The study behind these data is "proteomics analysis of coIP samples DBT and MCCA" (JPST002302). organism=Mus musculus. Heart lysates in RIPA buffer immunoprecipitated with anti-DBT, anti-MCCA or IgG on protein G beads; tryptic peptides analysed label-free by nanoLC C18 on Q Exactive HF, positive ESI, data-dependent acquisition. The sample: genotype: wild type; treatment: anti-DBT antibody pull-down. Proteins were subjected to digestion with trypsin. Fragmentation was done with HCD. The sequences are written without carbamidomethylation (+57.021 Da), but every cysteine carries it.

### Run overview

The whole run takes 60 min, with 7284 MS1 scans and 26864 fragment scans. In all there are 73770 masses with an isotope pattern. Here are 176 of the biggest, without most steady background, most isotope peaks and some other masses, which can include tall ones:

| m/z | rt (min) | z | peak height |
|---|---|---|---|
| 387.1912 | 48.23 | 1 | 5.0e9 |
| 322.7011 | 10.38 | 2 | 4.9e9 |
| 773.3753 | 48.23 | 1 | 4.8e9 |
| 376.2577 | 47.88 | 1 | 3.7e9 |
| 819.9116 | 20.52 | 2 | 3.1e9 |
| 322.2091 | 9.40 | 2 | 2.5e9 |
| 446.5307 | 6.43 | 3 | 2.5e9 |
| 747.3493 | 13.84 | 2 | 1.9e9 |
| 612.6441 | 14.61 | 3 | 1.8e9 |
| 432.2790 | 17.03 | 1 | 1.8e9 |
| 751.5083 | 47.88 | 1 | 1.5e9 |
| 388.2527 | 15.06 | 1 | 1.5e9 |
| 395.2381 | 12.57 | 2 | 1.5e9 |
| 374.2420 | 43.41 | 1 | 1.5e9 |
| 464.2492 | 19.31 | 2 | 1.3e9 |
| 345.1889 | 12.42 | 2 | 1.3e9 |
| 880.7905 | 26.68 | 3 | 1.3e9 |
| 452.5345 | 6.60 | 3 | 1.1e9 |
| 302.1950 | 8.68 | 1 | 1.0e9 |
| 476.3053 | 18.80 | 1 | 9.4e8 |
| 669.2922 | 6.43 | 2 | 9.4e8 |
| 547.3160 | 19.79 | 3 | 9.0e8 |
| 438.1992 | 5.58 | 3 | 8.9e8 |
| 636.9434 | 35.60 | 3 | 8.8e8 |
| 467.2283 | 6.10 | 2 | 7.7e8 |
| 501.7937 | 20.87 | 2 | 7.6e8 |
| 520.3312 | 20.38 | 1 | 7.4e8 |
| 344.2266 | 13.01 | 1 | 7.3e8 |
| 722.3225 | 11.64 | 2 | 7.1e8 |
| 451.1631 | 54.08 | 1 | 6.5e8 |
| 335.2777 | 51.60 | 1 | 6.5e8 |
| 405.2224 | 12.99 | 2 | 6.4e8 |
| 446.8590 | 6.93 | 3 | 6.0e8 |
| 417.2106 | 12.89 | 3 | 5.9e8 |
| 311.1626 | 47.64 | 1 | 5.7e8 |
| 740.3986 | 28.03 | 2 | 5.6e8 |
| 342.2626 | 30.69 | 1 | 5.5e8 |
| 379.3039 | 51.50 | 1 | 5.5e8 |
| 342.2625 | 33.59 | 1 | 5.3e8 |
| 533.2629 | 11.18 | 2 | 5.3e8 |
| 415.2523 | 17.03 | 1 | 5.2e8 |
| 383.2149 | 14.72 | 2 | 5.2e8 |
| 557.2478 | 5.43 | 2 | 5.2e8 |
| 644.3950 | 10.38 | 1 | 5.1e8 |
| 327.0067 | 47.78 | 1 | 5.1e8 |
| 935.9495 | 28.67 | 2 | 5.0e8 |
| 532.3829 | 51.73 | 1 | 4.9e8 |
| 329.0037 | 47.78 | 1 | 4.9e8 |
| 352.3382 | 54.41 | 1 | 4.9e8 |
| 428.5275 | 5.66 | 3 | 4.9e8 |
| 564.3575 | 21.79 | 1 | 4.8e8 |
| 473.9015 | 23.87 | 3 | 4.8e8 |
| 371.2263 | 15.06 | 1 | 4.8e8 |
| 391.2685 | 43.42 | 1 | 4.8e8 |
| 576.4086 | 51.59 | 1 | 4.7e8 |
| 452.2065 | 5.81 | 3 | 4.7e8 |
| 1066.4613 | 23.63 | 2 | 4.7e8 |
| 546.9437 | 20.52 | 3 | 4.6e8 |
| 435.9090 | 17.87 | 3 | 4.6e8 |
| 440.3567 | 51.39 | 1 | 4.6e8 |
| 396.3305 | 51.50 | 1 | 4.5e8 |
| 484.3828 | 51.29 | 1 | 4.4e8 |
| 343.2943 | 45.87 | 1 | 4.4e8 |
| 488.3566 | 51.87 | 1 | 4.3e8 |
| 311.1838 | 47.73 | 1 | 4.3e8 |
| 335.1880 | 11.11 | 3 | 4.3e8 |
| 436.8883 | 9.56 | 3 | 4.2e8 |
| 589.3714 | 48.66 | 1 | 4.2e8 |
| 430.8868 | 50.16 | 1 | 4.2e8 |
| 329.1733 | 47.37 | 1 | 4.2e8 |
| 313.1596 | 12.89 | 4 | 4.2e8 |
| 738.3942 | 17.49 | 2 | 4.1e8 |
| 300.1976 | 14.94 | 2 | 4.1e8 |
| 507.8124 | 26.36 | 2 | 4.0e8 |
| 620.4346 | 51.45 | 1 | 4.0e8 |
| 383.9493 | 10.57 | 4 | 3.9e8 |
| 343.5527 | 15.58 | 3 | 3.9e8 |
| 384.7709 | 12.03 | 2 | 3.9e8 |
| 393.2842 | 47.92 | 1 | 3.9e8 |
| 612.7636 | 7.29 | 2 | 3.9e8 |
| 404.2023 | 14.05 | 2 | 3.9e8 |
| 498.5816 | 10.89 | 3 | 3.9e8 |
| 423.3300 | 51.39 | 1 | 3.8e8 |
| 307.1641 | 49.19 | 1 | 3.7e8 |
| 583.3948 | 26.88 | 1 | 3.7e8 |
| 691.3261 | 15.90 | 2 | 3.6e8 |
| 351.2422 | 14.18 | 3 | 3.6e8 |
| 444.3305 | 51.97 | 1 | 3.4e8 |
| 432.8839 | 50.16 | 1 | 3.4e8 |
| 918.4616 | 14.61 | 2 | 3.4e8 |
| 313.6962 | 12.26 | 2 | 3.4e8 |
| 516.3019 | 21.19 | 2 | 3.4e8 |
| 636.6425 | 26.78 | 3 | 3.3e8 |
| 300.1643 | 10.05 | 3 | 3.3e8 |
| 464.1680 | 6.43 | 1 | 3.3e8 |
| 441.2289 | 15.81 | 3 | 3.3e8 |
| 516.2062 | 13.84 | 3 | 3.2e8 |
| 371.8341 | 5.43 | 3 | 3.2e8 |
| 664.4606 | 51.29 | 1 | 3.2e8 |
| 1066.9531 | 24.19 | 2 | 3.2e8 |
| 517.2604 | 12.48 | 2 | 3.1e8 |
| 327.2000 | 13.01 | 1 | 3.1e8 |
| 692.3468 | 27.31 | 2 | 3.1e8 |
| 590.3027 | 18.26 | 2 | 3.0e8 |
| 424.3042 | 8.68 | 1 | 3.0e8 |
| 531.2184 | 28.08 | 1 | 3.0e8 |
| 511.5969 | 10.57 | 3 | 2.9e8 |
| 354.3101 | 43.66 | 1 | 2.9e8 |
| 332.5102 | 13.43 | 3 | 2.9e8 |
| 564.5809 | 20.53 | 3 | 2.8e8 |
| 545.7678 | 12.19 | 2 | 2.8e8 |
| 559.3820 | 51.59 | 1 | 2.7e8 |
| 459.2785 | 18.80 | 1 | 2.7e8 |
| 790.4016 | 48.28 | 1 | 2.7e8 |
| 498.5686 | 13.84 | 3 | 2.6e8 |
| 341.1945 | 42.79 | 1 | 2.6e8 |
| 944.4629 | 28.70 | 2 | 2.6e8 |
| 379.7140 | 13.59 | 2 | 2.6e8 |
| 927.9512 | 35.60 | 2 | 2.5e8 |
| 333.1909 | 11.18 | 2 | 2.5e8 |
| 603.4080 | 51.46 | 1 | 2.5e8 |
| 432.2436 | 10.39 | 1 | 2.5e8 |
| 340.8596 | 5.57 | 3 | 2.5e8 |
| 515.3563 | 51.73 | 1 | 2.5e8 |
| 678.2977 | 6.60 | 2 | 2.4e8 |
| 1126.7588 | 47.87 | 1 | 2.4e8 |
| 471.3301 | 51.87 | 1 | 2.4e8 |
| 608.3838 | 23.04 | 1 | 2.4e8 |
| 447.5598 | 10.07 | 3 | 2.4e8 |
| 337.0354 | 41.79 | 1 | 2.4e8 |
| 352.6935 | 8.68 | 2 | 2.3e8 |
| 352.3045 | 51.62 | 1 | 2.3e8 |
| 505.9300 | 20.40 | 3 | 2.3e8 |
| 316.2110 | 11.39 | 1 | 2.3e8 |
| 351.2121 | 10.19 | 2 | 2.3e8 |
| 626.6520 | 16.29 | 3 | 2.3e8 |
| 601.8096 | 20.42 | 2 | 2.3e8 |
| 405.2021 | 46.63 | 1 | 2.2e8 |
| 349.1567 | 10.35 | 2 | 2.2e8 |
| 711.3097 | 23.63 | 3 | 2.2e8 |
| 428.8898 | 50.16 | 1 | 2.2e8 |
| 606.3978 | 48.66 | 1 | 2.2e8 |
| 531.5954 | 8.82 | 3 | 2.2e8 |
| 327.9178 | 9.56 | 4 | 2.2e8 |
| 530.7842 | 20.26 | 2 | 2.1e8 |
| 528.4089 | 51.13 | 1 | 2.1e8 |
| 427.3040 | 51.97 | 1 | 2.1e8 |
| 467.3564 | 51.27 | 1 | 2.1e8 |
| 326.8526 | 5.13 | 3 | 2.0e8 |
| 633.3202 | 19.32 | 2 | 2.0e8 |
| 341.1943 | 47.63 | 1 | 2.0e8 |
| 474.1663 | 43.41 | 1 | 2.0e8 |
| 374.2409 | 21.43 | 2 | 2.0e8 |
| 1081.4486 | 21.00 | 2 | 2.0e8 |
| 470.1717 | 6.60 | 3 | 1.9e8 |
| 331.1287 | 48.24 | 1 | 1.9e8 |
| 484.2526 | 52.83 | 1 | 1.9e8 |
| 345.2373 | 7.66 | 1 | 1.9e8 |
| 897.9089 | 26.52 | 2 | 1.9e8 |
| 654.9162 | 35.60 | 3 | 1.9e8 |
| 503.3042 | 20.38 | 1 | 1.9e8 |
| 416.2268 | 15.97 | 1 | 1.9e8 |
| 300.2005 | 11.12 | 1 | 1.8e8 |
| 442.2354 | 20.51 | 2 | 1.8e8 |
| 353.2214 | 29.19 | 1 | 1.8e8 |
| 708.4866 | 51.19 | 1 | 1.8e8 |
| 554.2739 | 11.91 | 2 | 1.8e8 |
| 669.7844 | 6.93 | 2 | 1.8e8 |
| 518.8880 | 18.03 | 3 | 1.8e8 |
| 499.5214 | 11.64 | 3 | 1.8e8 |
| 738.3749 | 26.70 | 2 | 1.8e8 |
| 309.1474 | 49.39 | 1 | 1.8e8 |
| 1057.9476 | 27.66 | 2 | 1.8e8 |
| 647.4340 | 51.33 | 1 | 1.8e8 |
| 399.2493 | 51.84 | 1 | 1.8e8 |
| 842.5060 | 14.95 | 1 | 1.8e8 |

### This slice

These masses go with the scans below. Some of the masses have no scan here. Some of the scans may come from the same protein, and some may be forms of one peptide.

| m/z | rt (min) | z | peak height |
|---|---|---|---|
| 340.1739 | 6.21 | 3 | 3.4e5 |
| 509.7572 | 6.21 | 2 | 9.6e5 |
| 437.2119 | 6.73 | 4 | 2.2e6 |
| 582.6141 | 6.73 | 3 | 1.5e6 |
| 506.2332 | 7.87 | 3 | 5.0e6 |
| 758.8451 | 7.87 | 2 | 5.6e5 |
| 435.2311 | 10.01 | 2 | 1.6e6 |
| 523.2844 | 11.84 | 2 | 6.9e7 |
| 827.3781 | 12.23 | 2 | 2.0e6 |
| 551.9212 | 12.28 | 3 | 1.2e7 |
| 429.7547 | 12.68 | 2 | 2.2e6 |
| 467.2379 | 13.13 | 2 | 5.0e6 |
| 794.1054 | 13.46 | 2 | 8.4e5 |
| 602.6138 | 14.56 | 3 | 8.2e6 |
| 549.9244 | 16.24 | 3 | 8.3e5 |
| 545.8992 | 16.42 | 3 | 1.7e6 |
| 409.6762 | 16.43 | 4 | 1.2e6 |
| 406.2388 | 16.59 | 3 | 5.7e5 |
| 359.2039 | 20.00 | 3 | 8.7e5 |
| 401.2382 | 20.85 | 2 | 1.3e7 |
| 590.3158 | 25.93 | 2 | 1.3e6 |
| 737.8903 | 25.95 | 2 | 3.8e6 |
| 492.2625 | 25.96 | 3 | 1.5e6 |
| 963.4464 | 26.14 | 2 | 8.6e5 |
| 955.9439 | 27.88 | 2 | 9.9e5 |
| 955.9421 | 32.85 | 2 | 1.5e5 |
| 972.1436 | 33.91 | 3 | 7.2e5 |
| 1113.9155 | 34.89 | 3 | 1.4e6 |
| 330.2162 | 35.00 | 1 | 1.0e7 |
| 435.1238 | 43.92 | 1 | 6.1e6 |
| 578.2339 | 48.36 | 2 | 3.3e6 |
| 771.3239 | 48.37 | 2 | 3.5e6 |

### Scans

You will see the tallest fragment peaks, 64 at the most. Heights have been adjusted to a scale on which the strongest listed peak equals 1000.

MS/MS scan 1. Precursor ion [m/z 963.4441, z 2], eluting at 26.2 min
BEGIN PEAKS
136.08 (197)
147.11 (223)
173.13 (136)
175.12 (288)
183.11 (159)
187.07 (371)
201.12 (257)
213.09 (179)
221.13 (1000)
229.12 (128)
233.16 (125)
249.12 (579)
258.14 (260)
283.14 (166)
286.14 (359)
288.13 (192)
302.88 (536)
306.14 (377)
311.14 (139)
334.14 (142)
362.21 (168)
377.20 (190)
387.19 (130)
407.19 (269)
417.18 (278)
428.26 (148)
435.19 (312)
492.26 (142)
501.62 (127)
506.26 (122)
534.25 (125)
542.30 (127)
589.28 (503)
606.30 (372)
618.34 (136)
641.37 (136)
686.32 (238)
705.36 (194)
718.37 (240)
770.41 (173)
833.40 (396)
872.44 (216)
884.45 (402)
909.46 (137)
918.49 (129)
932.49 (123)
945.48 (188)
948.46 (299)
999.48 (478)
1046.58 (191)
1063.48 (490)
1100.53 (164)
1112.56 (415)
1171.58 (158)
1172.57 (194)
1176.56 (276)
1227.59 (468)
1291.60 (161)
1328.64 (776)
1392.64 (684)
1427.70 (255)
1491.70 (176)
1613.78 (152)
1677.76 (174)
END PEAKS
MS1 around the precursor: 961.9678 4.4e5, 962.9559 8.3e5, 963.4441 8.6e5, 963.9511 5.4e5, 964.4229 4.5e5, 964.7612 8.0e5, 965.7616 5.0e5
Proposed peptide: TFGEVTDLDNEVNGM(+15.99)LR, high, 99%
What each peak is: 175.12 [y1] | 221.13 [a2] | 249.12 [b2] | 286.14 [GEV internal] | 288.13 [b3-H2O] | 306.14 [b3] | 334.14 [FGE internal] | 387.19 [GEVT internal] | 407.19 [a4] | 417.18 [b4-H2O] | 428.26 [y4-CH4SO] | 435.19 [b4] | 492.26 [y4] | 506.26 [a5] | 534.25 [b5] | 542.30 [y5-CH4SO] | 589.28 [y5-NH3] | 606.30 [y5] | 641.37 [y6-CH4SO] | 705.36 [y6] | 770.41 [y7-CH4SO] | 884.45 [y8-CH4SO] | 948.46 [y8] | 999.48 [y9-CH4SO] | 1063.48 [y9] | 1112.56 [y10-CH4SO] | 1176.56 [y10] | 1227.59 [y11-CH4SO] | 1291.60 [y11] | 1328.64 [y12-CH4SO] | 1392.64 [y12] | 1427.70 [y13-CH4SO] | 1491.70 [y13] | 1613.78 [y15-CH4SO] | 1677.76 [y15]

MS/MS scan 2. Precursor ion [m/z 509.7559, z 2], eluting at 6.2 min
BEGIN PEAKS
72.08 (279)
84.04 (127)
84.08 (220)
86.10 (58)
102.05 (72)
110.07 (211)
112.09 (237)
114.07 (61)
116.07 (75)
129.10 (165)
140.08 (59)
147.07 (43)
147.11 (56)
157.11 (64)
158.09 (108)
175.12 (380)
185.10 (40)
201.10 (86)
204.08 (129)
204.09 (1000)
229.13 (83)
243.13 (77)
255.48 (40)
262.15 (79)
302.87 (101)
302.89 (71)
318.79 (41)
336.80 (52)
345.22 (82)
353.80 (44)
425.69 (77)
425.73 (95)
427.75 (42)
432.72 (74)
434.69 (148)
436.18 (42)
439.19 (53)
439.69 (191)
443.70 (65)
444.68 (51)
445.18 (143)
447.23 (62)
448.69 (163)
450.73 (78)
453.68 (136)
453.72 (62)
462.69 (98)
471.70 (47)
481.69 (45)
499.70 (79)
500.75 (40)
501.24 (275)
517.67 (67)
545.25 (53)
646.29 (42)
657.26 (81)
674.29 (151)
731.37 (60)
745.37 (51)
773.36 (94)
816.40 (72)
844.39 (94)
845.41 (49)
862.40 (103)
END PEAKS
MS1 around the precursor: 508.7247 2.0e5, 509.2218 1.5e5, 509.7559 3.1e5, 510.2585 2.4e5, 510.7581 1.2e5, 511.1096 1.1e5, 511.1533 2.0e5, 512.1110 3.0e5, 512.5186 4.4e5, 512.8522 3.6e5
Proposed peptide: RMQEEVAR, high, 99%
What each peak is: 72.08 [imm. V] | 84.04 [imm. E-H2O] | 102.05 [imm. E] | 112.09 [imm. R-NH3] | 157.11 [y1-H2O] | 158.09 [y1-NH3] | 175.12 [y1] | 229.13 [y2-NH3] | 345.22 [y3] | 500.75 [prec-H2O(2+)] | 501.24 [prec-NH3(2+)] | 545.25 [b4] | 646.29 [a5] | 657.26 [b5-NH3] | 674.29 [b5] | 731.37 [y6] | 745.37 [a6] | 773.36 [b6] | 816.40 [a7] | 844.39 [b7] | 862.40 [y7]

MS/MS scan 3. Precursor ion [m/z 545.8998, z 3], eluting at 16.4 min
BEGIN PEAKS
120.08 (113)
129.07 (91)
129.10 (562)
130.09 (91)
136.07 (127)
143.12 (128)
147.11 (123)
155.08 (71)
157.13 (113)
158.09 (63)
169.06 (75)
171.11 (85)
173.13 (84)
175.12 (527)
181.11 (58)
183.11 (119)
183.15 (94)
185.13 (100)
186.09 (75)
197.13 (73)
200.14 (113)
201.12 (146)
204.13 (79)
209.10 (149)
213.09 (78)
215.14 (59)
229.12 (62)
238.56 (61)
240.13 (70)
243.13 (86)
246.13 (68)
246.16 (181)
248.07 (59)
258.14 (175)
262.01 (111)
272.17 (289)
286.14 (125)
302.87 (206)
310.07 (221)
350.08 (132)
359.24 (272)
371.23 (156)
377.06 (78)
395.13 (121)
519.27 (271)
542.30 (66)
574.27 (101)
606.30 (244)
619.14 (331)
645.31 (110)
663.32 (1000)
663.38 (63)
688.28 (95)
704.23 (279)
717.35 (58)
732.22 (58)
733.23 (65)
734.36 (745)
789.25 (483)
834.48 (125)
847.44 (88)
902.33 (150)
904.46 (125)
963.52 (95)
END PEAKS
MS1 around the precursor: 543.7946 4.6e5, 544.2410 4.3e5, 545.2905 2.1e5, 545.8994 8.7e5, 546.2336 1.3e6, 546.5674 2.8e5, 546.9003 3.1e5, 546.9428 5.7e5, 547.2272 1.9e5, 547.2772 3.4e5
Proposed peptide: AHNQDLGLAGSCLAR with an iron(III) ion in place of three protons (+52.911 Da) (unlocalised), fairly high, 90%
What each peak is: 129.07 [AG internal] | 143.12 [LG-CO internal] | 157.13 [LA-CO internal] | 158.09 [y1-NH3] | 171.11 [LG internal] | 175.12 [y1] | 181.11 [a2] | 185.13 [LA internal] | 209.10 [b2] | 246.16 [y2] | 248.07 [SC internal] | 310.07 [b5(2+)] | 359.24 [y3] | 395.13 [b7(2+)] | 519.27 [y4] | 606.30 [y5] | 619.14 [b5] | 645.31 [y6-H2O] | 663.32 [y6] | 704.23 [a6] | 732.22 [b6] | 734.36 [y7] | 789.25 [b7] | 847.44 [y8] | 902.33 [b8] | 904.46 [y9]

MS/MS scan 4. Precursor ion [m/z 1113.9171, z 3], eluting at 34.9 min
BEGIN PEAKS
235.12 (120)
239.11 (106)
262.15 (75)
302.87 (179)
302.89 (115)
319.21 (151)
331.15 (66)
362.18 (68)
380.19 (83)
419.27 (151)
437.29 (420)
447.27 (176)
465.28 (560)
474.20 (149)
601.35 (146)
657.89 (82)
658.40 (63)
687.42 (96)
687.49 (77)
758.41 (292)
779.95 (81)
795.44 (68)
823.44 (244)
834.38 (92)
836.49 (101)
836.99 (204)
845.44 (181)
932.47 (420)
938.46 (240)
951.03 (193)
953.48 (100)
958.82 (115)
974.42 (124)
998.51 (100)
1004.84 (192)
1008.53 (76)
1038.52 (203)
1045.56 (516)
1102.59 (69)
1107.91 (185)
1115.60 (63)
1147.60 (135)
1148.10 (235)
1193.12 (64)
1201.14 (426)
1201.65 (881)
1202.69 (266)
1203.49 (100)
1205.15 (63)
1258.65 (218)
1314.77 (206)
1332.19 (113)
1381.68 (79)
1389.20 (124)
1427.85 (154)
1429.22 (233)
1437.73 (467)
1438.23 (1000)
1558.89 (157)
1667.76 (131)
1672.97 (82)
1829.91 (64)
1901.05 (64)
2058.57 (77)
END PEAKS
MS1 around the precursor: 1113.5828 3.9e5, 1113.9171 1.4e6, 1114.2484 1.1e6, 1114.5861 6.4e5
Proposed peptide: no peptide assigned

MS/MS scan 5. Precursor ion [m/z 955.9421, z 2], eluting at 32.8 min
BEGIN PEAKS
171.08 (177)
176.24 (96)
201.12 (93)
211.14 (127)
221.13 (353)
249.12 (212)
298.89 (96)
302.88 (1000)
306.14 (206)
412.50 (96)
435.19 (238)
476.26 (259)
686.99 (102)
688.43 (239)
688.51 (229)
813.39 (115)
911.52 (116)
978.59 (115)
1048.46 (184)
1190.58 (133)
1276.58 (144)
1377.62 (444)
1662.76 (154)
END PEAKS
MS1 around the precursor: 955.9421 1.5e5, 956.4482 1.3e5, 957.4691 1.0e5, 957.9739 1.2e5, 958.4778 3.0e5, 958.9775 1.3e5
Relative to scan 1, the neutral mass is about 15.00 Da lighter. Shared peaks include scan 1's b2, b3 and b4. Moved by the same mass: scan 1's y9 to 1048.46, y11 to 1276.58, y12 to 1377.62, y15 to 1662.76.
Proposed peptide: TFGEVTDLDNEVN(+0.98)GMLR, medium, 80%; else TFGEVTDLDN(+0.98)EVNGMLR, very low, 5%
What each peak is, assuming the first: 201.12 [VT internal] | 221.13 [a2] | 249.12 [b2] | 306.14 [b3] | 435.19 [b4] | 476.26 [y4] | 1048.46 [y9] | 1276.58 [y11] | 1377.62 [y12] | 1662.76 [y15]

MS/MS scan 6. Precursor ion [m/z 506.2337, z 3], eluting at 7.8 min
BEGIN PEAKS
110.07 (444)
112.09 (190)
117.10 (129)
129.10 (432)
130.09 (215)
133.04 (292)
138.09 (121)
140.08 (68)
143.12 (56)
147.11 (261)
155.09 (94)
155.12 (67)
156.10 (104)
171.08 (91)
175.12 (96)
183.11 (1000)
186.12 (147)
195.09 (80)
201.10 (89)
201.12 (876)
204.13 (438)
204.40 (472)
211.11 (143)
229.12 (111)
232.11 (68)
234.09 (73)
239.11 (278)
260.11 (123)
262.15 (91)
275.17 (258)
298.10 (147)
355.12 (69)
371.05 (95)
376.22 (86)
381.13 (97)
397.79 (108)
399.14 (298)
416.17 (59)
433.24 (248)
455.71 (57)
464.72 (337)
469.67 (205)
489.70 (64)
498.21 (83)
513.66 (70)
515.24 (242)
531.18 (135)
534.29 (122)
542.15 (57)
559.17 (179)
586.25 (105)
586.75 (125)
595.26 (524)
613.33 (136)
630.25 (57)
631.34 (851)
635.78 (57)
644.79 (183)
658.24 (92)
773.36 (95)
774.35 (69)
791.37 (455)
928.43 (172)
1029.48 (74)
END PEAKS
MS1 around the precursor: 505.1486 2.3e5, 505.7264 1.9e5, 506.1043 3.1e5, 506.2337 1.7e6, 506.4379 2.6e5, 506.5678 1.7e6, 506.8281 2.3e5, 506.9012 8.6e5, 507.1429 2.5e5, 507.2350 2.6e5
Proposed peptide: EVVCTHCPTGTAGK, high, 99%
What each peak is: 110.07 [imm. H] | 129.10 [y1-H2O] | 130.09 [y1-NH3] | 133.04 [imm. C(cam)] | 138.09 [y3(2+)] | 147.11 [y1] | 186.12 [y2-H2O] | 201.12 [a2] | 204.13 [y2] | 211.11 [b2-H2O] | 229.12 [b2] | 232.11 [VC-CO internal] | 239.11 [TH internal] | 260.11 [VC internal] | 275.17 [y3] | 298.10 [HC internal] | 376.22 [y4] | 381.13 [CTH-H2O internal] | 399.14 [CTH internal] | 433.24 [y5] | 455.71 [y9-H2O(2+)] | 464.72 [y9(2+)] | 498.21 [VCTH internal] | 515.24 [y10(2+)] | 534.29 [y6] | 559.17 [CTHC internal] | 586.25 [y11-H2O(2+)] | 586.75 [y11-H2O(2+) 13C] | 595.26 [y11(2+)] | 613.33 [y7-H2O] | 631.34 [y7] | 635.78 [y12-H2O(2+)] | 644.79 [y12(2+)] | 773.36 [y8-H2O] | 774.35 [y8-NH3] | 791.37 [y8] | 928.43 [y9] | 1029.48 [y10]

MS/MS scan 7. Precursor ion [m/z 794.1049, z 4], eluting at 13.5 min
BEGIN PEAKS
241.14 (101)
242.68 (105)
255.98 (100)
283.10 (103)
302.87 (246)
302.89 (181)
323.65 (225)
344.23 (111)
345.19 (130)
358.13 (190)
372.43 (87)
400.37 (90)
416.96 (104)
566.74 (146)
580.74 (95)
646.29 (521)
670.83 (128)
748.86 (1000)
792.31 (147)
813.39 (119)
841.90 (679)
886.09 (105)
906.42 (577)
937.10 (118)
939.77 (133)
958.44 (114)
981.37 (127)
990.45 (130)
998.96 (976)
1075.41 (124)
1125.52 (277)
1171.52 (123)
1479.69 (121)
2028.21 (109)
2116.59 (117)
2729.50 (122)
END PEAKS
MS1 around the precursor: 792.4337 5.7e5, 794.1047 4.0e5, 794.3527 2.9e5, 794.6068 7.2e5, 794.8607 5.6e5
Proposed peptide: GDQGPM(+15.99)GHQGPVGQEGEPGRP(+15.99)GSP(+15.99)GLP(+15.99)GMP(+15.99)GR, very low, 10%; else GDQGPM(+15.99)GHQGPVGQEGEP(+15.99)GRPGSP(+15.99)GLP(+15.99)GMP(+15.99)GR, very low, 10%; else GDQGPM(+15.99)GHQGPVGQEGEP(+15.99)GRP(+15.99)GSPGLP(+15.99)GMP(+15.99)GR, very low, 10%
What each peak is, assuming the first: 283.10 [b3-H2O] | 323.65 [y6(2+)] | 345.19 [y3] | 358.13 [b4] | 580.74 [b12-NH3(2+)] | 646.29 [y6] | 748.86 [y15(2+)] | 813.39 [y16(2+)] | 841.90 [y17(2+)] | 906.42 [y18(2+)] | 958.44 [y29(3+)] | 981.37 [b10] | 990.45 [y20-NH3(2+)] | 998.96 [y20(2+)] | 1125.52 [y23(2+)] | 1479.69 [y15-NH3]

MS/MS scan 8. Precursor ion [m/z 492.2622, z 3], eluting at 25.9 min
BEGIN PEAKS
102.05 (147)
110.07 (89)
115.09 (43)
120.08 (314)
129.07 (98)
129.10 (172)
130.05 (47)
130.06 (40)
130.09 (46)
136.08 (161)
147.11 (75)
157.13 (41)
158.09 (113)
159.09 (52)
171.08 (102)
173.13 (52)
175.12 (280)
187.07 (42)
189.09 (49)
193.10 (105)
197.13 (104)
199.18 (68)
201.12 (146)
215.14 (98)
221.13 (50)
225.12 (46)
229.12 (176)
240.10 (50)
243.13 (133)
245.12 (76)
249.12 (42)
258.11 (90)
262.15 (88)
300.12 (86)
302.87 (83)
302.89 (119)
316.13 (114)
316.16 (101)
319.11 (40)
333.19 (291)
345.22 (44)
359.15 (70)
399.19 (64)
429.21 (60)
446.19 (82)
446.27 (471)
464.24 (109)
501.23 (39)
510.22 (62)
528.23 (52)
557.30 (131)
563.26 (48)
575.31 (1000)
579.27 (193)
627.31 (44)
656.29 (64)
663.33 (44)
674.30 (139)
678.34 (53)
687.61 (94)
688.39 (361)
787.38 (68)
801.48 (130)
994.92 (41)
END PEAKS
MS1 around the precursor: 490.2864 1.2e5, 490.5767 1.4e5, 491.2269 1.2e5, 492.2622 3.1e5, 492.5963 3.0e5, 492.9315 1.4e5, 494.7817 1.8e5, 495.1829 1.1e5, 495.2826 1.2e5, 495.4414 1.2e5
Proposed peptide: VESTEQLIEIASR, high, 99%
What each peak is: 102.05 [imm. E] | 158.09 [y1-NH3] | 171.08 [ST-H2O internal] | 175.12 [y1] | 189.09 [ST internal] | 201.12 [a2] | 215.14 [IE-CO internal] | 225.12 [IE-H2O internal] | 229.12 [b2] | 240.10 [EQ-H2O internal] | 243.13 [IE internal] | 245.12 [y2-NH3] | 258.11 [EQ internal] | 262.15 [y2] | 316.16 [y3-NH3] | 333.19 [y3] | 359.15 [TEQ internal] | 399.19 [b4-H2O] | 446.19 [STEQ internal] | 446.27 [y4] | 528.23 [b5-H2O] | 557.30 [y5-H2O] | 575.31 [y5] | 656.29 [b6-H2O] | 674.30 [b6] | 688.39 [y6] | 787.38 [b7] | 801.48 [y7]

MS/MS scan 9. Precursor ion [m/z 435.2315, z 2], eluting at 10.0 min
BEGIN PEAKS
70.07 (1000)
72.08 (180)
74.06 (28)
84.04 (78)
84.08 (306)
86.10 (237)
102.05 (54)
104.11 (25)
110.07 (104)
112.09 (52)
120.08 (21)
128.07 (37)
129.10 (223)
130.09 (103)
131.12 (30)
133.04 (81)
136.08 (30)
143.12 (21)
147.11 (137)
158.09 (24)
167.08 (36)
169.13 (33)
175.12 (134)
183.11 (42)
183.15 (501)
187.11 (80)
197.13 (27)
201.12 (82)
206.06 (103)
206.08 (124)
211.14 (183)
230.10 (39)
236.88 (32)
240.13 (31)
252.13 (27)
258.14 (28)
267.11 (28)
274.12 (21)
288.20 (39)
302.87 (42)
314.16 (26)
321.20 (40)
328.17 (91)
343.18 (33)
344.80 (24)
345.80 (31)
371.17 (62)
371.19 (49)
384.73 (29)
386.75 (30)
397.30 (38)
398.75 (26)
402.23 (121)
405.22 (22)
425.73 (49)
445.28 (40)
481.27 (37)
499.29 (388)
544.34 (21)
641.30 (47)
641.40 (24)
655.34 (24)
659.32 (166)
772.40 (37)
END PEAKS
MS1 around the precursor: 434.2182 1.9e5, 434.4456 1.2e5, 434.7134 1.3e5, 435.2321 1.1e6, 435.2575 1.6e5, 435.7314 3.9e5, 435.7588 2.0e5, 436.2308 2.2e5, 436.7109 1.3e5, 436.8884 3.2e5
Proposed peptide: PLCPPGTK, high, 99%
What each peak is: 70.07 [imm. P] | 74.06 [imm. T] | 84.08 [imm. K-NH3] | 86.10 [imm. L/I] | 129.10 [y1-H2O] | 130.09 [y1-NH3] | 133.04 [imm. C(cam)] | 147.11 [y1] | 183.15 [a2] | 211.14 [b2] | 252.13 [PPG internal] | 274.12 [LC internal] | 343.18 [a3] | 371.17 [b3] | 402.23 [y4] | 481.27 [y5-H2O] | 499.29 [y5] | 641.30 [y6-H2O] | 659.32 [y6] | 772.40 [y7]

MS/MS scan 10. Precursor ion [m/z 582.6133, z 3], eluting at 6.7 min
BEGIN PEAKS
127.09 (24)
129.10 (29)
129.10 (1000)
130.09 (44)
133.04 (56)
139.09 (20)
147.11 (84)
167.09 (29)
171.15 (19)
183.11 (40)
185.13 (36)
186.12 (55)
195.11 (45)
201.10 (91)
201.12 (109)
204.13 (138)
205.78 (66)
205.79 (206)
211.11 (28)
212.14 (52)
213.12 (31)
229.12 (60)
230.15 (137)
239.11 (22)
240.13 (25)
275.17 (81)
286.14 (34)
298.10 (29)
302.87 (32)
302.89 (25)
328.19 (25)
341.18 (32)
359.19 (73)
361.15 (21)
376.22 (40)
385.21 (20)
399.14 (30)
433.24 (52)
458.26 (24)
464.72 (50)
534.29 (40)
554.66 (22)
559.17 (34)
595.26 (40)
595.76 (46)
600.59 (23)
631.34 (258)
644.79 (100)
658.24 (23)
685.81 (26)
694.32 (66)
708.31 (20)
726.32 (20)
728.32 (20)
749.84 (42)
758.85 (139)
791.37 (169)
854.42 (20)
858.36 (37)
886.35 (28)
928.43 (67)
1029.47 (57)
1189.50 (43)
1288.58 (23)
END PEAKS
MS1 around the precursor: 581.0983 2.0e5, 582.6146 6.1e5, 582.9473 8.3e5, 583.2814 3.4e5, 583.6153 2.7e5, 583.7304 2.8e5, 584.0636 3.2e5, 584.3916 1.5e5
Against scan 6, this peptide measures about 229.14 Da heavier. The peaks in common include that scan's y6, y7, y8, y9, y9(2+), y10, y11(2+) and y12(2+). Moved by the same mass: that scan's b2 to 458.26 (b4 here).
Proposed peptide: TKEVVCTHCPTGTAGK, high, 99%
What each peak is: 129.10 [y1-H2O] | 130.09 [y1-NH3] | 133.04 [imm. C(cam)] | 147.11 [y1] | 186.12 [y2-H2O] | 201.12 [EV-CO internal] | 204.13 [y2] | 211.11 [EV-H2O internal] | 212.14 [b2-H2O] | 213.12 [b2-NH3] | 229.12 [EV internal] | 230.15 [b2] | 239.11 [TH internal] | 275.17 [y3] | 298.10 [HC internal] | 328.19 [EVV internal] | 341.18 [b3-H2O] | 359.19 [b3] | 361.15 [VCT internal] | 376.22 [y4] | 399.14 [CTH internal] | 433.24 [y5] | 458.26 [b4] | 464.72 [y9(2+)] | 534.29 [y6] | 559.17 [CTHC internal] | 595.26 [y11(2+)] | 595.76 [y11(2+) 13C] | 631.34 [y7] | 644.79 [y12(2+)] | 685.81 [b12(2+)] | 694.32 [y13(2+)] | 749.84 [y14-H2O(2+)] | 758.85 [y14(2+)] | 791.37 [y8] | 928.43 [y9] | 1029.47 [y10] | 1189.50 [y11] | 1288.58 [y12]

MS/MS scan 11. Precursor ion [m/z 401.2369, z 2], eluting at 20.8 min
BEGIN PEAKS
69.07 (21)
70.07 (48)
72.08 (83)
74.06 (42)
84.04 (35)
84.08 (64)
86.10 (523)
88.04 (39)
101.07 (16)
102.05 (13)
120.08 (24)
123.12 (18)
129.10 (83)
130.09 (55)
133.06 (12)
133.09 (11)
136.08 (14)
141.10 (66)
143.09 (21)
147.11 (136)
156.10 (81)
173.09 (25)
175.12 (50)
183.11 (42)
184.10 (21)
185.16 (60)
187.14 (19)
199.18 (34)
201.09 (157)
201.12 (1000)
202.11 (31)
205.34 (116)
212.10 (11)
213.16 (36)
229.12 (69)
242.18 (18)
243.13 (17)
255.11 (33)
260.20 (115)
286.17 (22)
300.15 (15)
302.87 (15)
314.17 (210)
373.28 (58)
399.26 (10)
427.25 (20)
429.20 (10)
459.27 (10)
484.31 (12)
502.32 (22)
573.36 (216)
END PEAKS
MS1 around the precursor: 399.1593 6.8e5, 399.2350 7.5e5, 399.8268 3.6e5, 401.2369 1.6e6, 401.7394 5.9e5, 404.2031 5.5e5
Proposed peptide: DIAEIIK, high, 98%
What each peak is: 84.04 [imm. E-H2O] | 84.08 [imm. K-NH3] | 86.10 [imm. L/I] | 88.04 [a1] | 102.05 [imm. E] | 129.10 [y1-H2O] | 130.09 [y1-NH3] | 147.11 [y1] | 173.09 [AE-CO internal] | 201.09 [AE internal] | 201.12 [a2] | 229.12 [b2] | 242.18 [y2-H2O] | 243.13 [EI internal] | 260.20 [y2] | 300.15 [b3] | 314.17 [IAE internal] | 373.28 [y3] | 427.25 [IAEI internal] | 429.20 [b4] | 484.31 [y4-H2O] | 502.32 [y4] | 573.36 [y5]

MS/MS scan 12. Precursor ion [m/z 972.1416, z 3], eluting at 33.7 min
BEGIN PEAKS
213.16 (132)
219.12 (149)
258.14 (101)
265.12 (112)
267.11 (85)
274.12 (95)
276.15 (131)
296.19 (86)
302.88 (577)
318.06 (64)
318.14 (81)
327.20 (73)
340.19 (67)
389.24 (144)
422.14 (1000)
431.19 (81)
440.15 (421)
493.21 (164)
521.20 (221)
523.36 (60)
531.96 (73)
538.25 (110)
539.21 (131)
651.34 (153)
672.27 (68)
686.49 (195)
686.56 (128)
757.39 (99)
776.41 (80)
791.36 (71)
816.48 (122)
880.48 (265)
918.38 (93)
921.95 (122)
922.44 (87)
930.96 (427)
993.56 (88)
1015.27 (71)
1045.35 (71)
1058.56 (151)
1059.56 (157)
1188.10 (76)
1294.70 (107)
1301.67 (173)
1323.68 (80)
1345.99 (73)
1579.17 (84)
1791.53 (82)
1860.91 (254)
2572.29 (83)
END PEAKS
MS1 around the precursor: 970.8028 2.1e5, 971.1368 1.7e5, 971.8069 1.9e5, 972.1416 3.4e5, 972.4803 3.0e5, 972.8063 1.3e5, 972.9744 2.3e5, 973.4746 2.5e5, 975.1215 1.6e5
Proposed peptide: none found

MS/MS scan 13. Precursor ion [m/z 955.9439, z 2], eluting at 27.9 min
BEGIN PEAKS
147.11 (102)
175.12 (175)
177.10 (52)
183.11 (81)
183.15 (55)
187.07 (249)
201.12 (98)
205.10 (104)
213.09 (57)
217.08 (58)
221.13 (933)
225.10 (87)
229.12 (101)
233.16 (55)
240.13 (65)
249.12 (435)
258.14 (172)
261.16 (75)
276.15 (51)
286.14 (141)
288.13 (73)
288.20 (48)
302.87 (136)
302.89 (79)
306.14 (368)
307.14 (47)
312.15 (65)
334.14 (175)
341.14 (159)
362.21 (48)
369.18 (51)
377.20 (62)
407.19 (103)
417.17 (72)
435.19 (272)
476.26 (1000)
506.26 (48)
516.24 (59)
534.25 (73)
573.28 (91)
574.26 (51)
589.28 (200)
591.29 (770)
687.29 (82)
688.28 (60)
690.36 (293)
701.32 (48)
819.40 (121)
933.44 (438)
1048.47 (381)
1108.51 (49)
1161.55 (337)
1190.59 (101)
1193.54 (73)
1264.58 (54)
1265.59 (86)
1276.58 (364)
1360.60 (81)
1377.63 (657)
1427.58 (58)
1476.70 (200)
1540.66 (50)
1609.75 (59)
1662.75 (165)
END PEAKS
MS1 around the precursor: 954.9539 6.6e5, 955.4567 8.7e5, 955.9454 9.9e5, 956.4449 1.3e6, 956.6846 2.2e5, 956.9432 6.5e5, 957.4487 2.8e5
Against scan 1, the neutral mass is about 15.00 Da lighter. The peaks in common include scan 1's b2, b3, b4, b5 and y1. Moved by the same mass: scan 1's y5 to 591.29, y6 to 690.36, y8 to 933.44, y9 to 1048.47, y10 to 1161.55.
Proposed peptide: TFGEVTDLDNEVN(+0.98)GMLR, high, 99%
What each peak is: 175.12 [y1] | 177.10 [FG-CO internal] | 183.11 [VT-H2O internal] | 187.07 [GE internal] | 201.12 [VT internal] | 205.10 [FG internal] | 217.08 [TD internal] | 221.13 [a2] | 229.12 [EV internal] | 249.12 [b2] | 286.14 [GEV internal] | 288.13 [b3-H2O] | 288.20 [y2] | 306.14 [b3] | 334.14 [FGE internal] | 407.19 [a4] | 417.17 [b4-H2O] | 435.19 [b4] | 476.26 [y4] | 506.26 [a5] | 516.24 [b5-H2O] | 534.25 [b5] | 574.26 [y5-NH3] | 591.29 [y5] | 690.36 [y6] | 819.40 [y7] | 933.44 [y8] | 1048.47 [y9] | 1161.55 [y10] | 1276.58 [y11] | 1360.60 [y12-NH3] | 1377.63 [y12] | 1476.70 [y13] | 1662.75 [y15]

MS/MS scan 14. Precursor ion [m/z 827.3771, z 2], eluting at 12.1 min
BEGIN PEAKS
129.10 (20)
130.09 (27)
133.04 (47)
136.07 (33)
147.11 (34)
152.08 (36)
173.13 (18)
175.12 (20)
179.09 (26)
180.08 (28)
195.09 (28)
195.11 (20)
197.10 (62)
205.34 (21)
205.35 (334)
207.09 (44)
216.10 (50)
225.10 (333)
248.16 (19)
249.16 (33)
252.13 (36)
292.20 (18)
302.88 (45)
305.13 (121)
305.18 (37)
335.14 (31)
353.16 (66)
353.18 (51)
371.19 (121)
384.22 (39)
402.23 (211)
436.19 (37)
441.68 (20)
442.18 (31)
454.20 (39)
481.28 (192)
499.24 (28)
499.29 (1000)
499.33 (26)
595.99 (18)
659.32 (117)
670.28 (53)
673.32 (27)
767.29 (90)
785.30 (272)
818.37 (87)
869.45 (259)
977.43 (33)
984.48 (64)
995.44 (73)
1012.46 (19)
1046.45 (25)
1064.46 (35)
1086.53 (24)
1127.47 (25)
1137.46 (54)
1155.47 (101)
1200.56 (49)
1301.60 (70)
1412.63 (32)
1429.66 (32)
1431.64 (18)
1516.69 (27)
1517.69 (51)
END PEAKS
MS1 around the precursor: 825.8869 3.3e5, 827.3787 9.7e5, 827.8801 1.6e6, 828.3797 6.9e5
Compared with scan 9, the neutral mass is about 784.29 Da heavier. Shared peaks include scan 9's y1, y4, y5 and y6. Shifted by that mass: scan 9's b2 to 995.44 (b9 here), b3 to 1155.47 (b10 here).
Proposed peptide: HSQTTDDPLCPPGTK, high, 99%
What each peak is: 129.10 [y1-H2O] | 130.09 [y1-NH3] | 133.04 [imm. C(cam)] | 147.11 [y1] | 195.11 [PP internal] | 197.10 [a2] | 207.09 [b2-H2O] | 216.10 [SQ internal] | 225.10 [b2] | 248.16 [y2] | 252.13 [PPG internal] | 305.18 [y3] | 335.14 [b3-H2O] | 353.16 [b3] | 353.18 [PPGT internal] | 384.22 [y4-H2O] | 402.23 [y4] | 436.19 [b4-H2O] | 441.68 [b8(2+)] | 454.20 [b4] | 481.28 [y5-H2O] | 499.29 [y5] | 659.32 [y6] | 670.28 [b6] | 767.29 [b7-H2O] | 785.30 [b7] | 818.37 [prec-H2O(2+)] | 869.45 [y8] | 977.43 [b9-H2O] | 984.48 [y9] | 995.44 [b9] | 1127.47 [a10] | 1137.46 [b10-H2O] | 1155.47 [b10] | 1200.56 [y11] | 1301.60 [y12] | 1412.63 [y13-NH3] | 1429.66 [y13] | 1516.69 [y14]

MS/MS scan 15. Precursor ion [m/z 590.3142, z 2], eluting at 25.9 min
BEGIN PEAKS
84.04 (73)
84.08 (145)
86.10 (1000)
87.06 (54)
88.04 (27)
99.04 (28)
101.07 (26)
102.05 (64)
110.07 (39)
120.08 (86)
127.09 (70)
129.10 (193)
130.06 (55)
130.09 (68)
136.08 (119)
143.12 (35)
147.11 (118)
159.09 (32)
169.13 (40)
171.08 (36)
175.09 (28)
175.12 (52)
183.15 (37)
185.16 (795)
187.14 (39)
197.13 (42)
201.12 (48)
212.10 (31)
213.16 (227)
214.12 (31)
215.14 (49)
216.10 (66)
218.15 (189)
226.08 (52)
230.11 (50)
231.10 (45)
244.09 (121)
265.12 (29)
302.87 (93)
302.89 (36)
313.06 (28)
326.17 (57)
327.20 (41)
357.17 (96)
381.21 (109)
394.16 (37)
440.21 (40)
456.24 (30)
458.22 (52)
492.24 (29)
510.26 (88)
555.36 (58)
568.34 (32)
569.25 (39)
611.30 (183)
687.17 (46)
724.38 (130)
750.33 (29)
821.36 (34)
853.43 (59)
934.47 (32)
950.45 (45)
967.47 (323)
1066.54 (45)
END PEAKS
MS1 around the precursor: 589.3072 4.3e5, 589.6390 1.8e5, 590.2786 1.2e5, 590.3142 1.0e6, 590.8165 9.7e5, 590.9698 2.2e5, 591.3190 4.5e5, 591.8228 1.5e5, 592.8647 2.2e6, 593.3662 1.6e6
Proposed peptide: none found

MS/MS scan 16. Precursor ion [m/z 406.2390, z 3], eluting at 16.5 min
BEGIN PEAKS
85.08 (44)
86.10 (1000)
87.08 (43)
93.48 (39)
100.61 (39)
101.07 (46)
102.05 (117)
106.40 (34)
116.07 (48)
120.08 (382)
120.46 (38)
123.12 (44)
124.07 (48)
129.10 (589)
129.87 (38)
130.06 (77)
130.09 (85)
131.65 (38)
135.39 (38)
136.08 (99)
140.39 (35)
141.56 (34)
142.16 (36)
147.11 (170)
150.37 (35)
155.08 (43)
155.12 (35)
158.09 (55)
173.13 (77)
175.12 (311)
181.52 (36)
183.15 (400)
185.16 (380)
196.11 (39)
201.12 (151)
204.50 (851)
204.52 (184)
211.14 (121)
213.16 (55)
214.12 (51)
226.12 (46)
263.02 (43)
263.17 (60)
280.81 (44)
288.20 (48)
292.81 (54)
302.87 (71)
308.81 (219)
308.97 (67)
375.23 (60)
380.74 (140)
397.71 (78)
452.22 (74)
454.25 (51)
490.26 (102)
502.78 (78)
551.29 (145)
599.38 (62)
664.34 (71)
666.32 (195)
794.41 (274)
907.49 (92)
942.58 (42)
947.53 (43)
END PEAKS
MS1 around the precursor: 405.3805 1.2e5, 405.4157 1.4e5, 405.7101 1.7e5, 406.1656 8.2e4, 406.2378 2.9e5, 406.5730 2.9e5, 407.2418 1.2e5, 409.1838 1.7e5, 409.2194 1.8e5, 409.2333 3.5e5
Proposed peptide: LVPLKDVNYR, high, 99%
What each peak is: 86.10 [imm. L/I] | 136.08 [imm. Y] | 158.09 [y1-NH3] | 175.12 [y1] | 185.16 [a2] | 213.16 [b2] | 397.71 [y6(2+)] | 452.22 [y3] | 454.25 [y7(2+)] | 502.78 [y8(2+)] | 551.29 [y4] | 666.32 [y5] | 794.41 [y6] | 907.49 [y7]

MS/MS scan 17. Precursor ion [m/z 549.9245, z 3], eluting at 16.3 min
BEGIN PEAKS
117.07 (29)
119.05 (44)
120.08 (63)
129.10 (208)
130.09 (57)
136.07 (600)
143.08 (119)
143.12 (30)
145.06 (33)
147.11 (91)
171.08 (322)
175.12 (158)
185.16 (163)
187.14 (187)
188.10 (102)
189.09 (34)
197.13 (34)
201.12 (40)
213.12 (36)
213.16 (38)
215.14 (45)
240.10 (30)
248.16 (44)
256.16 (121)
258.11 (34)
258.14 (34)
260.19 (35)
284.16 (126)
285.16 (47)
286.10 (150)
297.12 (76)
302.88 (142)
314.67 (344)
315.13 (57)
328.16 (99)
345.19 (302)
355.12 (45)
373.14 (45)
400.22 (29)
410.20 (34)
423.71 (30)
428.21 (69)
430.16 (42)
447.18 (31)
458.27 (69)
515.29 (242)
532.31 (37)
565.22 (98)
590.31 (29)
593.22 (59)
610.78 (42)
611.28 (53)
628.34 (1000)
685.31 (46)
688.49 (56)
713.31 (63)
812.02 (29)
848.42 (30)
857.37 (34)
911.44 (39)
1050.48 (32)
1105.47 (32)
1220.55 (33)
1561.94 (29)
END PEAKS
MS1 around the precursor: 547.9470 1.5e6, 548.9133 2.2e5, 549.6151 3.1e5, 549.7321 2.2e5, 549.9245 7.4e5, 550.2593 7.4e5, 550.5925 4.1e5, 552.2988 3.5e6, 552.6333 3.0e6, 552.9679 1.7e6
Proposed peptide: GSP(+15.99)GIP(+15.99)GDSGYP(+15.99)GLP(+15.99)GR, medium, 75%
What each peak is: 117.07 [a2] | 136.07 [imm. Y] | 143.08 [P(+15.99)G-CO internal] | 145.06 [b2] | 171.08 [P(+15.99)G internal] | 175.12 [y1] | 240.10 [b3-H2O] | 258.11 [b3] | 284.16 [P(+15.99)GI internal] | 286.10 [P(+15.99)GD internal] | 297.12 [b4-H2O] | 314.67 [y6(2+)] | 315.13 [b4] | 328.16 [y3-NH3] | 345.19 [y3] | 373.14 [P(+15.99)GDS internal] | 400.22 [a5] | 410.20 [b5-H2O] | 428.21 [b5] | 430.16 [P(+15.99)GDSG internal] | 458.27 [y4] | 515.29 [y5] | 593.22 [P(+15.99)GDSGY internal] | 610.78 [y12(2+)] | 611.28 [y12(2+) 13C] | 628.34 [y6] | 685.31 [a8] | 713.31 [b8] | 848.42 [y8] | 857.37 [b10] | 1050.48 [y10] | 1220.55 [y12]

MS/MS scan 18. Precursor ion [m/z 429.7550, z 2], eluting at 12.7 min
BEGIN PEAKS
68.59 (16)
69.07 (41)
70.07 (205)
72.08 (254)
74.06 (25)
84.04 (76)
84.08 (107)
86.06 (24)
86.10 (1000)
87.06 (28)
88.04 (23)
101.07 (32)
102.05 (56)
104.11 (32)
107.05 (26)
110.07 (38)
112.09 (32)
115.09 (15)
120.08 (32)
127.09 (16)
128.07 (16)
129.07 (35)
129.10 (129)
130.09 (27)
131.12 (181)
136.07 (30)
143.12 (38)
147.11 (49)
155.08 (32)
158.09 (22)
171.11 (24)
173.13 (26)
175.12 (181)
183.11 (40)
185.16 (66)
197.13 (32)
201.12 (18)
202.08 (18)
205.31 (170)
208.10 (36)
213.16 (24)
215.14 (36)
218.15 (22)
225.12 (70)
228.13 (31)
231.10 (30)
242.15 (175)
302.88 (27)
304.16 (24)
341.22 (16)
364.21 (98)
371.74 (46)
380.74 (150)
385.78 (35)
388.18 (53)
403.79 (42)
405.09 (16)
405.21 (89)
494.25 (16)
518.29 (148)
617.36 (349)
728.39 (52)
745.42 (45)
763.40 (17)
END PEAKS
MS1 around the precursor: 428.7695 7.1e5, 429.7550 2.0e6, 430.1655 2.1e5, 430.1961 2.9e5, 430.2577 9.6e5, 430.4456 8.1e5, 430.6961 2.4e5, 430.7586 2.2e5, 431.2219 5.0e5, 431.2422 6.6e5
Proposed peptide: IQVITER, high, 99%
What each peak is: 72.08 [imm. V] | 74.06 [imm. T] | 84.04 [imm. E-H2O] | 86.10 [imm. L/I] | 101.07 [imm. Q] | 102.05 [imm. E] | 112.09 [imm. R-NH3] | 158.09 [y1-NH3] | 175.12 [y1] | 185.16 [VI-CO internal] | 197.13 [IT-H2O internal] | 213.16 [VI internal] | 215.14 [IT internal] | 225.12 [b2-NH3] | 228.13 [QV internal] | 231.10 [TE internal] | 242.15 [b2] | 304.16 [y2] | 341.22 [b3] | 364.21 [y6-H2O(2+)] | 388.18 [y3-NH3] | 405.21 [y3] | 518.29 [y4] | 617.36 [y5] | 728.39 [y6-NH3] | 745.42 [y6]

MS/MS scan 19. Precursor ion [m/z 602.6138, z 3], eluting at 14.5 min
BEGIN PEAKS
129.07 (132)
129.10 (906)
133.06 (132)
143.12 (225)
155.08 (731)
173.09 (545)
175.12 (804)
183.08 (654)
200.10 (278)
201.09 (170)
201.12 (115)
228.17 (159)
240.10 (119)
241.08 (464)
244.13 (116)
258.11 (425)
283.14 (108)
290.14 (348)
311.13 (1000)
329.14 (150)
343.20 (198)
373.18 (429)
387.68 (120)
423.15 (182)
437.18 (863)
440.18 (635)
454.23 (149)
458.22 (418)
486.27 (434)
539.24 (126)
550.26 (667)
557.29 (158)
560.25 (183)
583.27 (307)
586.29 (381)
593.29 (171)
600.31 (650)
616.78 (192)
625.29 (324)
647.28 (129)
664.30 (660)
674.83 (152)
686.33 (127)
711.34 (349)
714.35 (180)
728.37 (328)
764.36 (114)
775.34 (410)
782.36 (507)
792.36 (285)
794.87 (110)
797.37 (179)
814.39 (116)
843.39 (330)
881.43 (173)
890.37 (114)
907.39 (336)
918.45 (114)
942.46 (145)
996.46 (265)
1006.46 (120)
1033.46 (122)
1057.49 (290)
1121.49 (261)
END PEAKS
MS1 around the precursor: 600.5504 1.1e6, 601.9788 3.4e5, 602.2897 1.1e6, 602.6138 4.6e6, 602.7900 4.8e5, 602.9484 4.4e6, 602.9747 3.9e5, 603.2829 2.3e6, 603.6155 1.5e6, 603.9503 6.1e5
Proposed peptide: EAQEVKDVDQNLM(+15.99)DR, high, 99%
What each peak is: 173.09 [a2] | 175.12 [y1] | 183.08 [b2-H2O] | 200.10 [AQ internal] | 201.09 [b2] | 228.17 [VK internal] | 240.10 [QE-H2O internal] | 244.13 [KD internal] | 258.11 [QE internal] | 290.14 [y2] | 311.13 [b3-H2O] | 329.14 [b3] | 343.20 [VKD internal] | 373.18 [y3-CH4SO] | 387.68 [y6-H2O(2+)] | 437.18 [y3] | 440.18 [b4-H2O] | 458.22 [KDVD internal] | 486.27 [y4-CH4SO] | 539.24 [b5-H2O] | 550.26 [y4] | 593.29 [y10-CH4SO(2+)] | 600.31 [y5-CH4SO] | 616.78 [y10-NH3(2+)] | 625.29 [y10(2+)] | 647.28 [y5-NH3] | 664.30 [y5] | 674.83 [y11(2+)] | 728.37 [y6-CH4SO] | 775.34 [y6-NH3] | 782.36 [b7-H2O] | 792.36 [y6] | 794.87 [y13-NH3(2+)] | 843.39 [y7-CH4SO] | 881.43 [b8-H2O] | 890.37 [y7-NH3] | 907.39 [y7] | 942.46 [y8-CH4SO] | 996.46 [b9-H2O] | 1006.46 [y8] | 1057.49 [y9-CH4SO] | 1121.49 [y9]

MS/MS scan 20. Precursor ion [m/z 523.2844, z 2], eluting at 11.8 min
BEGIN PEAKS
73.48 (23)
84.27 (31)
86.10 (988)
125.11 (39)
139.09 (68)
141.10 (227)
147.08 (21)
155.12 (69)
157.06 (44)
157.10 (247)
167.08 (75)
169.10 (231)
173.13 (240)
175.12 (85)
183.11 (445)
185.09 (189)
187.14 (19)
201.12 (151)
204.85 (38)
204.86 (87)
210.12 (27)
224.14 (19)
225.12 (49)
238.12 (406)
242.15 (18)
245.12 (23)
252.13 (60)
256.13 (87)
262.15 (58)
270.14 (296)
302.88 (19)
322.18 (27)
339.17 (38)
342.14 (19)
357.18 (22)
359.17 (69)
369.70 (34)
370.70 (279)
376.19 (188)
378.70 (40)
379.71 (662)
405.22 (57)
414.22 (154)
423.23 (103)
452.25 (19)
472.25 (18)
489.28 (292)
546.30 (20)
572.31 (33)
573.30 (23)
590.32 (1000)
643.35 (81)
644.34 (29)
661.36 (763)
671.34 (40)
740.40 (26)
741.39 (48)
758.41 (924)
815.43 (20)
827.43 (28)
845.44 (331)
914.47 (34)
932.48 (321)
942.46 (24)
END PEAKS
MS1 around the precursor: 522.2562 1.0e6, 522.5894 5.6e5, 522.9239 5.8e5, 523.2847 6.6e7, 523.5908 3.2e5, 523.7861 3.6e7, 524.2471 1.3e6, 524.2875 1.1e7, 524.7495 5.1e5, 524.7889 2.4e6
Proposed peptide: LSSPATLNSR, high, 99%
What each peak is: 86.10 [imm. L/I] | 141.10 [PA-CO internal] | 157.10 [SP-CO internal] | 167.08 [SP-H2O internal] | 169.10 [PA internal] | 173.13 [a2] | 175.12 [y1] | 183.11 [b2-H2O] | 185.09 [SP internal] | 201.12 [b2] | 238.12 [SPA-H2O internal] | 245.12 [y2-NH3] | 256.13 [SPA internal] | 262.15 [y2] | 270.14 [b3-H2O] | 322.18 [y6-H2O(2+)] | 357.18 [SPAT internal] | 359.17 [y3-NH3] | 370.70 [y7-H2O(2+)] | 376.19 [y3] | 379.71 [y7(2+)] | 414.22 [y8-H2O(2+)] | 423.23 [y8(2+)] | 472.25 [y4-NH3] | 489.28 [y4] | 572.31 [y5-H2O] | 573.30 [y5-NH3] | 590.32 [y5] | 643.35 [y6-H2O] | 661.36 [y6] | 740.40 [y7-H2O] | 741.39 [y7-NH3] | 758.41 [y7] | 827.43 [y8-H2O] | 845.44 [y8] | 914.47 [y9-H2O] | 932.48 [y9]

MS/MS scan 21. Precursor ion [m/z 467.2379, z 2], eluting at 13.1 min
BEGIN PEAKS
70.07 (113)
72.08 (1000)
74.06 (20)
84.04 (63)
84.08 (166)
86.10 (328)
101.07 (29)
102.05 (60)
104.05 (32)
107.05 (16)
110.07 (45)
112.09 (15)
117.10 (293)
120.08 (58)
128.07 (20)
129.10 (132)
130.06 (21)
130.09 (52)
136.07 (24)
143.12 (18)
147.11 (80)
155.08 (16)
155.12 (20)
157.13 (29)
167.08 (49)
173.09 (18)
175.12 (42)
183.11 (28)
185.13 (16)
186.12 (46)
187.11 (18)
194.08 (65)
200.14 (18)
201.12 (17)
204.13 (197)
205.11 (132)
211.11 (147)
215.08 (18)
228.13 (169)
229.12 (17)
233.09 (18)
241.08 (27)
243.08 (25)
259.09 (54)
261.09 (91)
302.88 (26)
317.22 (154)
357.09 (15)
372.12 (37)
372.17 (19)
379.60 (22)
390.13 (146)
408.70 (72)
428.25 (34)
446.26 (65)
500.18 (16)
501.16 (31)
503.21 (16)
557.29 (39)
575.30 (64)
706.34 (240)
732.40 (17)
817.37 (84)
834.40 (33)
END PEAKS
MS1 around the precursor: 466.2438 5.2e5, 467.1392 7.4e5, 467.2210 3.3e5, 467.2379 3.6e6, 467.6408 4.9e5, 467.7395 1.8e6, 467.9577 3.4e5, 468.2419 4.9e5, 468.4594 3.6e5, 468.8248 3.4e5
Proposed peptide: VQMEELGK, high, 99%
What each peak is: 72.08 [imm. V] | 84.04 [imm. E-H2O] | 84.08 [imm. K-NH3] | 86.10 [imm. L/I] | 101.07 [imm. Q] | 102.05 [imm. E] | 104.05 [imm. M] | 129.10 [y1-H2O] | 130.09 [y1-NH3] | 147.11 [y1] | 186.12 [y2-H2O] | 187.11 [y2-NH3] | 200.14 [a2] | 204.13 [y2] | 211.11 [b2-NH3] | 228.13 [b2] | 233.09 [ME-CO internal] | 241.08 [EE-H2O internal] | 243.08 [ME-H2O internal] | 259.09 [EE internal] | 261.09 [ME internal] | 317.22 [y3] | 372.12 [MEE-H2O internal] | 372.17 [EEL internal] | 390.13 [MEE internal] | 408.70 [y7-H2O(2+)] | 428.25 [y4-H2O] | 446.26 [y4] | 503.21 [MEEL internal] | 557.29 [y5-H2O] | 575.30 [y5] | 706.34 [y6] | 817.37 [y7-NH3] | 834.40 [y7]

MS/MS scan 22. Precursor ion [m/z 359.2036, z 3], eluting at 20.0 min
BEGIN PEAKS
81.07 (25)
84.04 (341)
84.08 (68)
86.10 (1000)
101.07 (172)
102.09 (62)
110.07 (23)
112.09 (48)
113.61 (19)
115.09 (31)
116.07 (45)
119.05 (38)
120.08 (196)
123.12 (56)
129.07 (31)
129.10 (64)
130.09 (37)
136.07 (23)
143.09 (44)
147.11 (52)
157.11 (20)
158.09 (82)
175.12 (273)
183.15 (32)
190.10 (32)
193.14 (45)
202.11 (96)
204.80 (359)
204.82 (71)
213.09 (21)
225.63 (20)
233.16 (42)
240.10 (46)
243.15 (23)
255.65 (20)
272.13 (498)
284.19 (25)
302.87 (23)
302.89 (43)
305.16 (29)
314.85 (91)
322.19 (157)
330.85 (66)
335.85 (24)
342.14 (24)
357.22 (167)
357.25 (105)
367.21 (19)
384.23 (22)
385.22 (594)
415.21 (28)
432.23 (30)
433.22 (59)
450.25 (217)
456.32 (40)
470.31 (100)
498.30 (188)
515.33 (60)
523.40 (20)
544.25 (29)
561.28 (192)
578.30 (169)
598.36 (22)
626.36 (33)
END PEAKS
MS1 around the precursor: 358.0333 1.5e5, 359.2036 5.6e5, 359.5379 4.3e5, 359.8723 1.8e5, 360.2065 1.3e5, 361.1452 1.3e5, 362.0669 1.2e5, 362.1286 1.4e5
Proposed peptide: RDLLQQFR, high, 99%
What each peak is: 84.04 [imm. Q-NH3] | 86.10 [imm. L/I] | 101.07 [imm. Q] | 112.09 [imm. R-NH3] | 120.08 [imm. F] | 157.11 [y1-H2O] | 158.09 [y1-NH3] | 175.12 [y1] | 225.63 [y3(2+)] | 272.13 [b2] | 305.16 [y2-NH3] | 322.19 [y2] | 357.22 [a3] | 367.21 [b3-H2O] | 385.22 [b3] | 432.23 [y3-H2O] | 433.22 [y3-NH3] | 450.25 [y3] | 470.31 [a4] | 498.30 [b4] | 561.28 [y4-NH3] | 578.30 [y4] | 598.36 [a5] | 626.36 [b5]

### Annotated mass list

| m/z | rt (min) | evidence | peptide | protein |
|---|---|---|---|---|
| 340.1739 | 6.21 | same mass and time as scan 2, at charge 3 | RMQEEVAR | Plec |
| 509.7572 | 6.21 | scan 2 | RMQEEVAR | Plec |
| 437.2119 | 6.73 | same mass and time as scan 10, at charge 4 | TKEVVCTHCPTGTAGK | Lamc1 |
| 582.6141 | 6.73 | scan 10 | TKEVVCTHCPTGTAGK | Lamc1 |
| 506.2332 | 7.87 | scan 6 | EVVCTHCPTGTAGK | Lamc1 |
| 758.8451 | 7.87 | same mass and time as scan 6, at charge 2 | EVVCTHCPTGTAGK | Lamc1 |
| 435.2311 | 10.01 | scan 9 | PLCPPGTK | Col4a1 |
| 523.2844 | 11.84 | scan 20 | LSSPATLNSR | Trypsin (P00761) of Sus scrofa, a contaminant |
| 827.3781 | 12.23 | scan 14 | HSQTTDDPLCPPGTK | Col4a1 |
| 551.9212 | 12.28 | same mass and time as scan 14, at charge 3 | HSQTTDDPLCPPGTK | Col4a1 |
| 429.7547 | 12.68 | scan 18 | IQVITER | Spta1 |
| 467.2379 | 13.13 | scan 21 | VQMEELGK | Plec |
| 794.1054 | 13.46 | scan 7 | GDQGPM(+15.99)GHQGPVGQEGEPGRP(+15.99)GSP(+15.99)GLP(+15.99)GMP(+15.99)GR (only a guess) | Col4a2, if the peptide is right |
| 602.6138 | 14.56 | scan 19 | EAQEVKDVDQNLM(+15.99)DR | Lamc1 |
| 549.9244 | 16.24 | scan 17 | GSP(+15.99)GIP(+15.99)GDSGYP(+15.99)GLP(+15.99)GR (uncertain) | Col4a1, if the peptide is right |
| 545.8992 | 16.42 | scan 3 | AHNQDLGLAGSCLAR, carrying an iron(III) ion in place of three protons (+52.911 Da) at an undetermined site | Col4a2 |
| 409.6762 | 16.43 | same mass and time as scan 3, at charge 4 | AHNQDLGLAGSCLAR and an iron(III) ion in place of three protons (+52.911 Da), position not fixed by the fragments | Col4a2 |
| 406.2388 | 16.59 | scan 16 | LVPLKDVNYR | Nrap |
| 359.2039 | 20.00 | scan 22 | RDLLQQFR | Plec |
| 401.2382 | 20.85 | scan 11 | DIAEIIK | Lamc1 |
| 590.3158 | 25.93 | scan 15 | not assigned | - |
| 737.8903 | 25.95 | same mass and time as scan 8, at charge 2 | VESTEQLIEIASR | Lamc1 |
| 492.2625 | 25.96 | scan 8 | VESTEQLIEIASR | Lamc1 |
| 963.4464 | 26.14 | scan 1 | TFGEVTDLDNEVNGM(+15.99)LR | Lamc1 |
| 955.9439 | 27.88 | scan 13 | TFGEVTDLDNEVN(+0.98)GMLR | Lamc1 |
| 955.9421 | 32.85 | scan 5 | TFGEVTDLDNEVN(+0.98)GMLR (site uncertain) | Lamc1 |
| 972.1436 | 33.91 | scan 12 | not assigned | - |
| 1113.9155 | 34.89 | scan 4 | not assigned | - |
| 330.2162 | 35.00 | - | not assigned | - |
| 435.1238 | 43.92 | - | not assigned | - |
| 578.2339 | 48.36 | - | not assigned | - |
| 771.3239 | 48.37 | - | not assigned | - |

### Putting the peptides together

- Scans 1, 5, 6, 8, 10, 11, 13 and 19: 6 peptides of Laminin subunit gamma-1 (Lamc1, P02468). These scans cover residues 785-800, 1086-1100, 1136-1148, 1448-1464 and 1576-1582 of its 1607 residues.
- Scans 2, 21 and 22: 3 peptides of Plectin (Plec, Q9QXS1). These scans cover residues 1541-1548, 2380-2387 and 3083-3090 of its 4691 residues.
- Scans 9 and 14: 2 peptides of Collagen alpha-1(IV) chain (Col4a1, P02463). These scans cover residues 1451-1465 of its 1669 residues. Scan 17 may belong here too.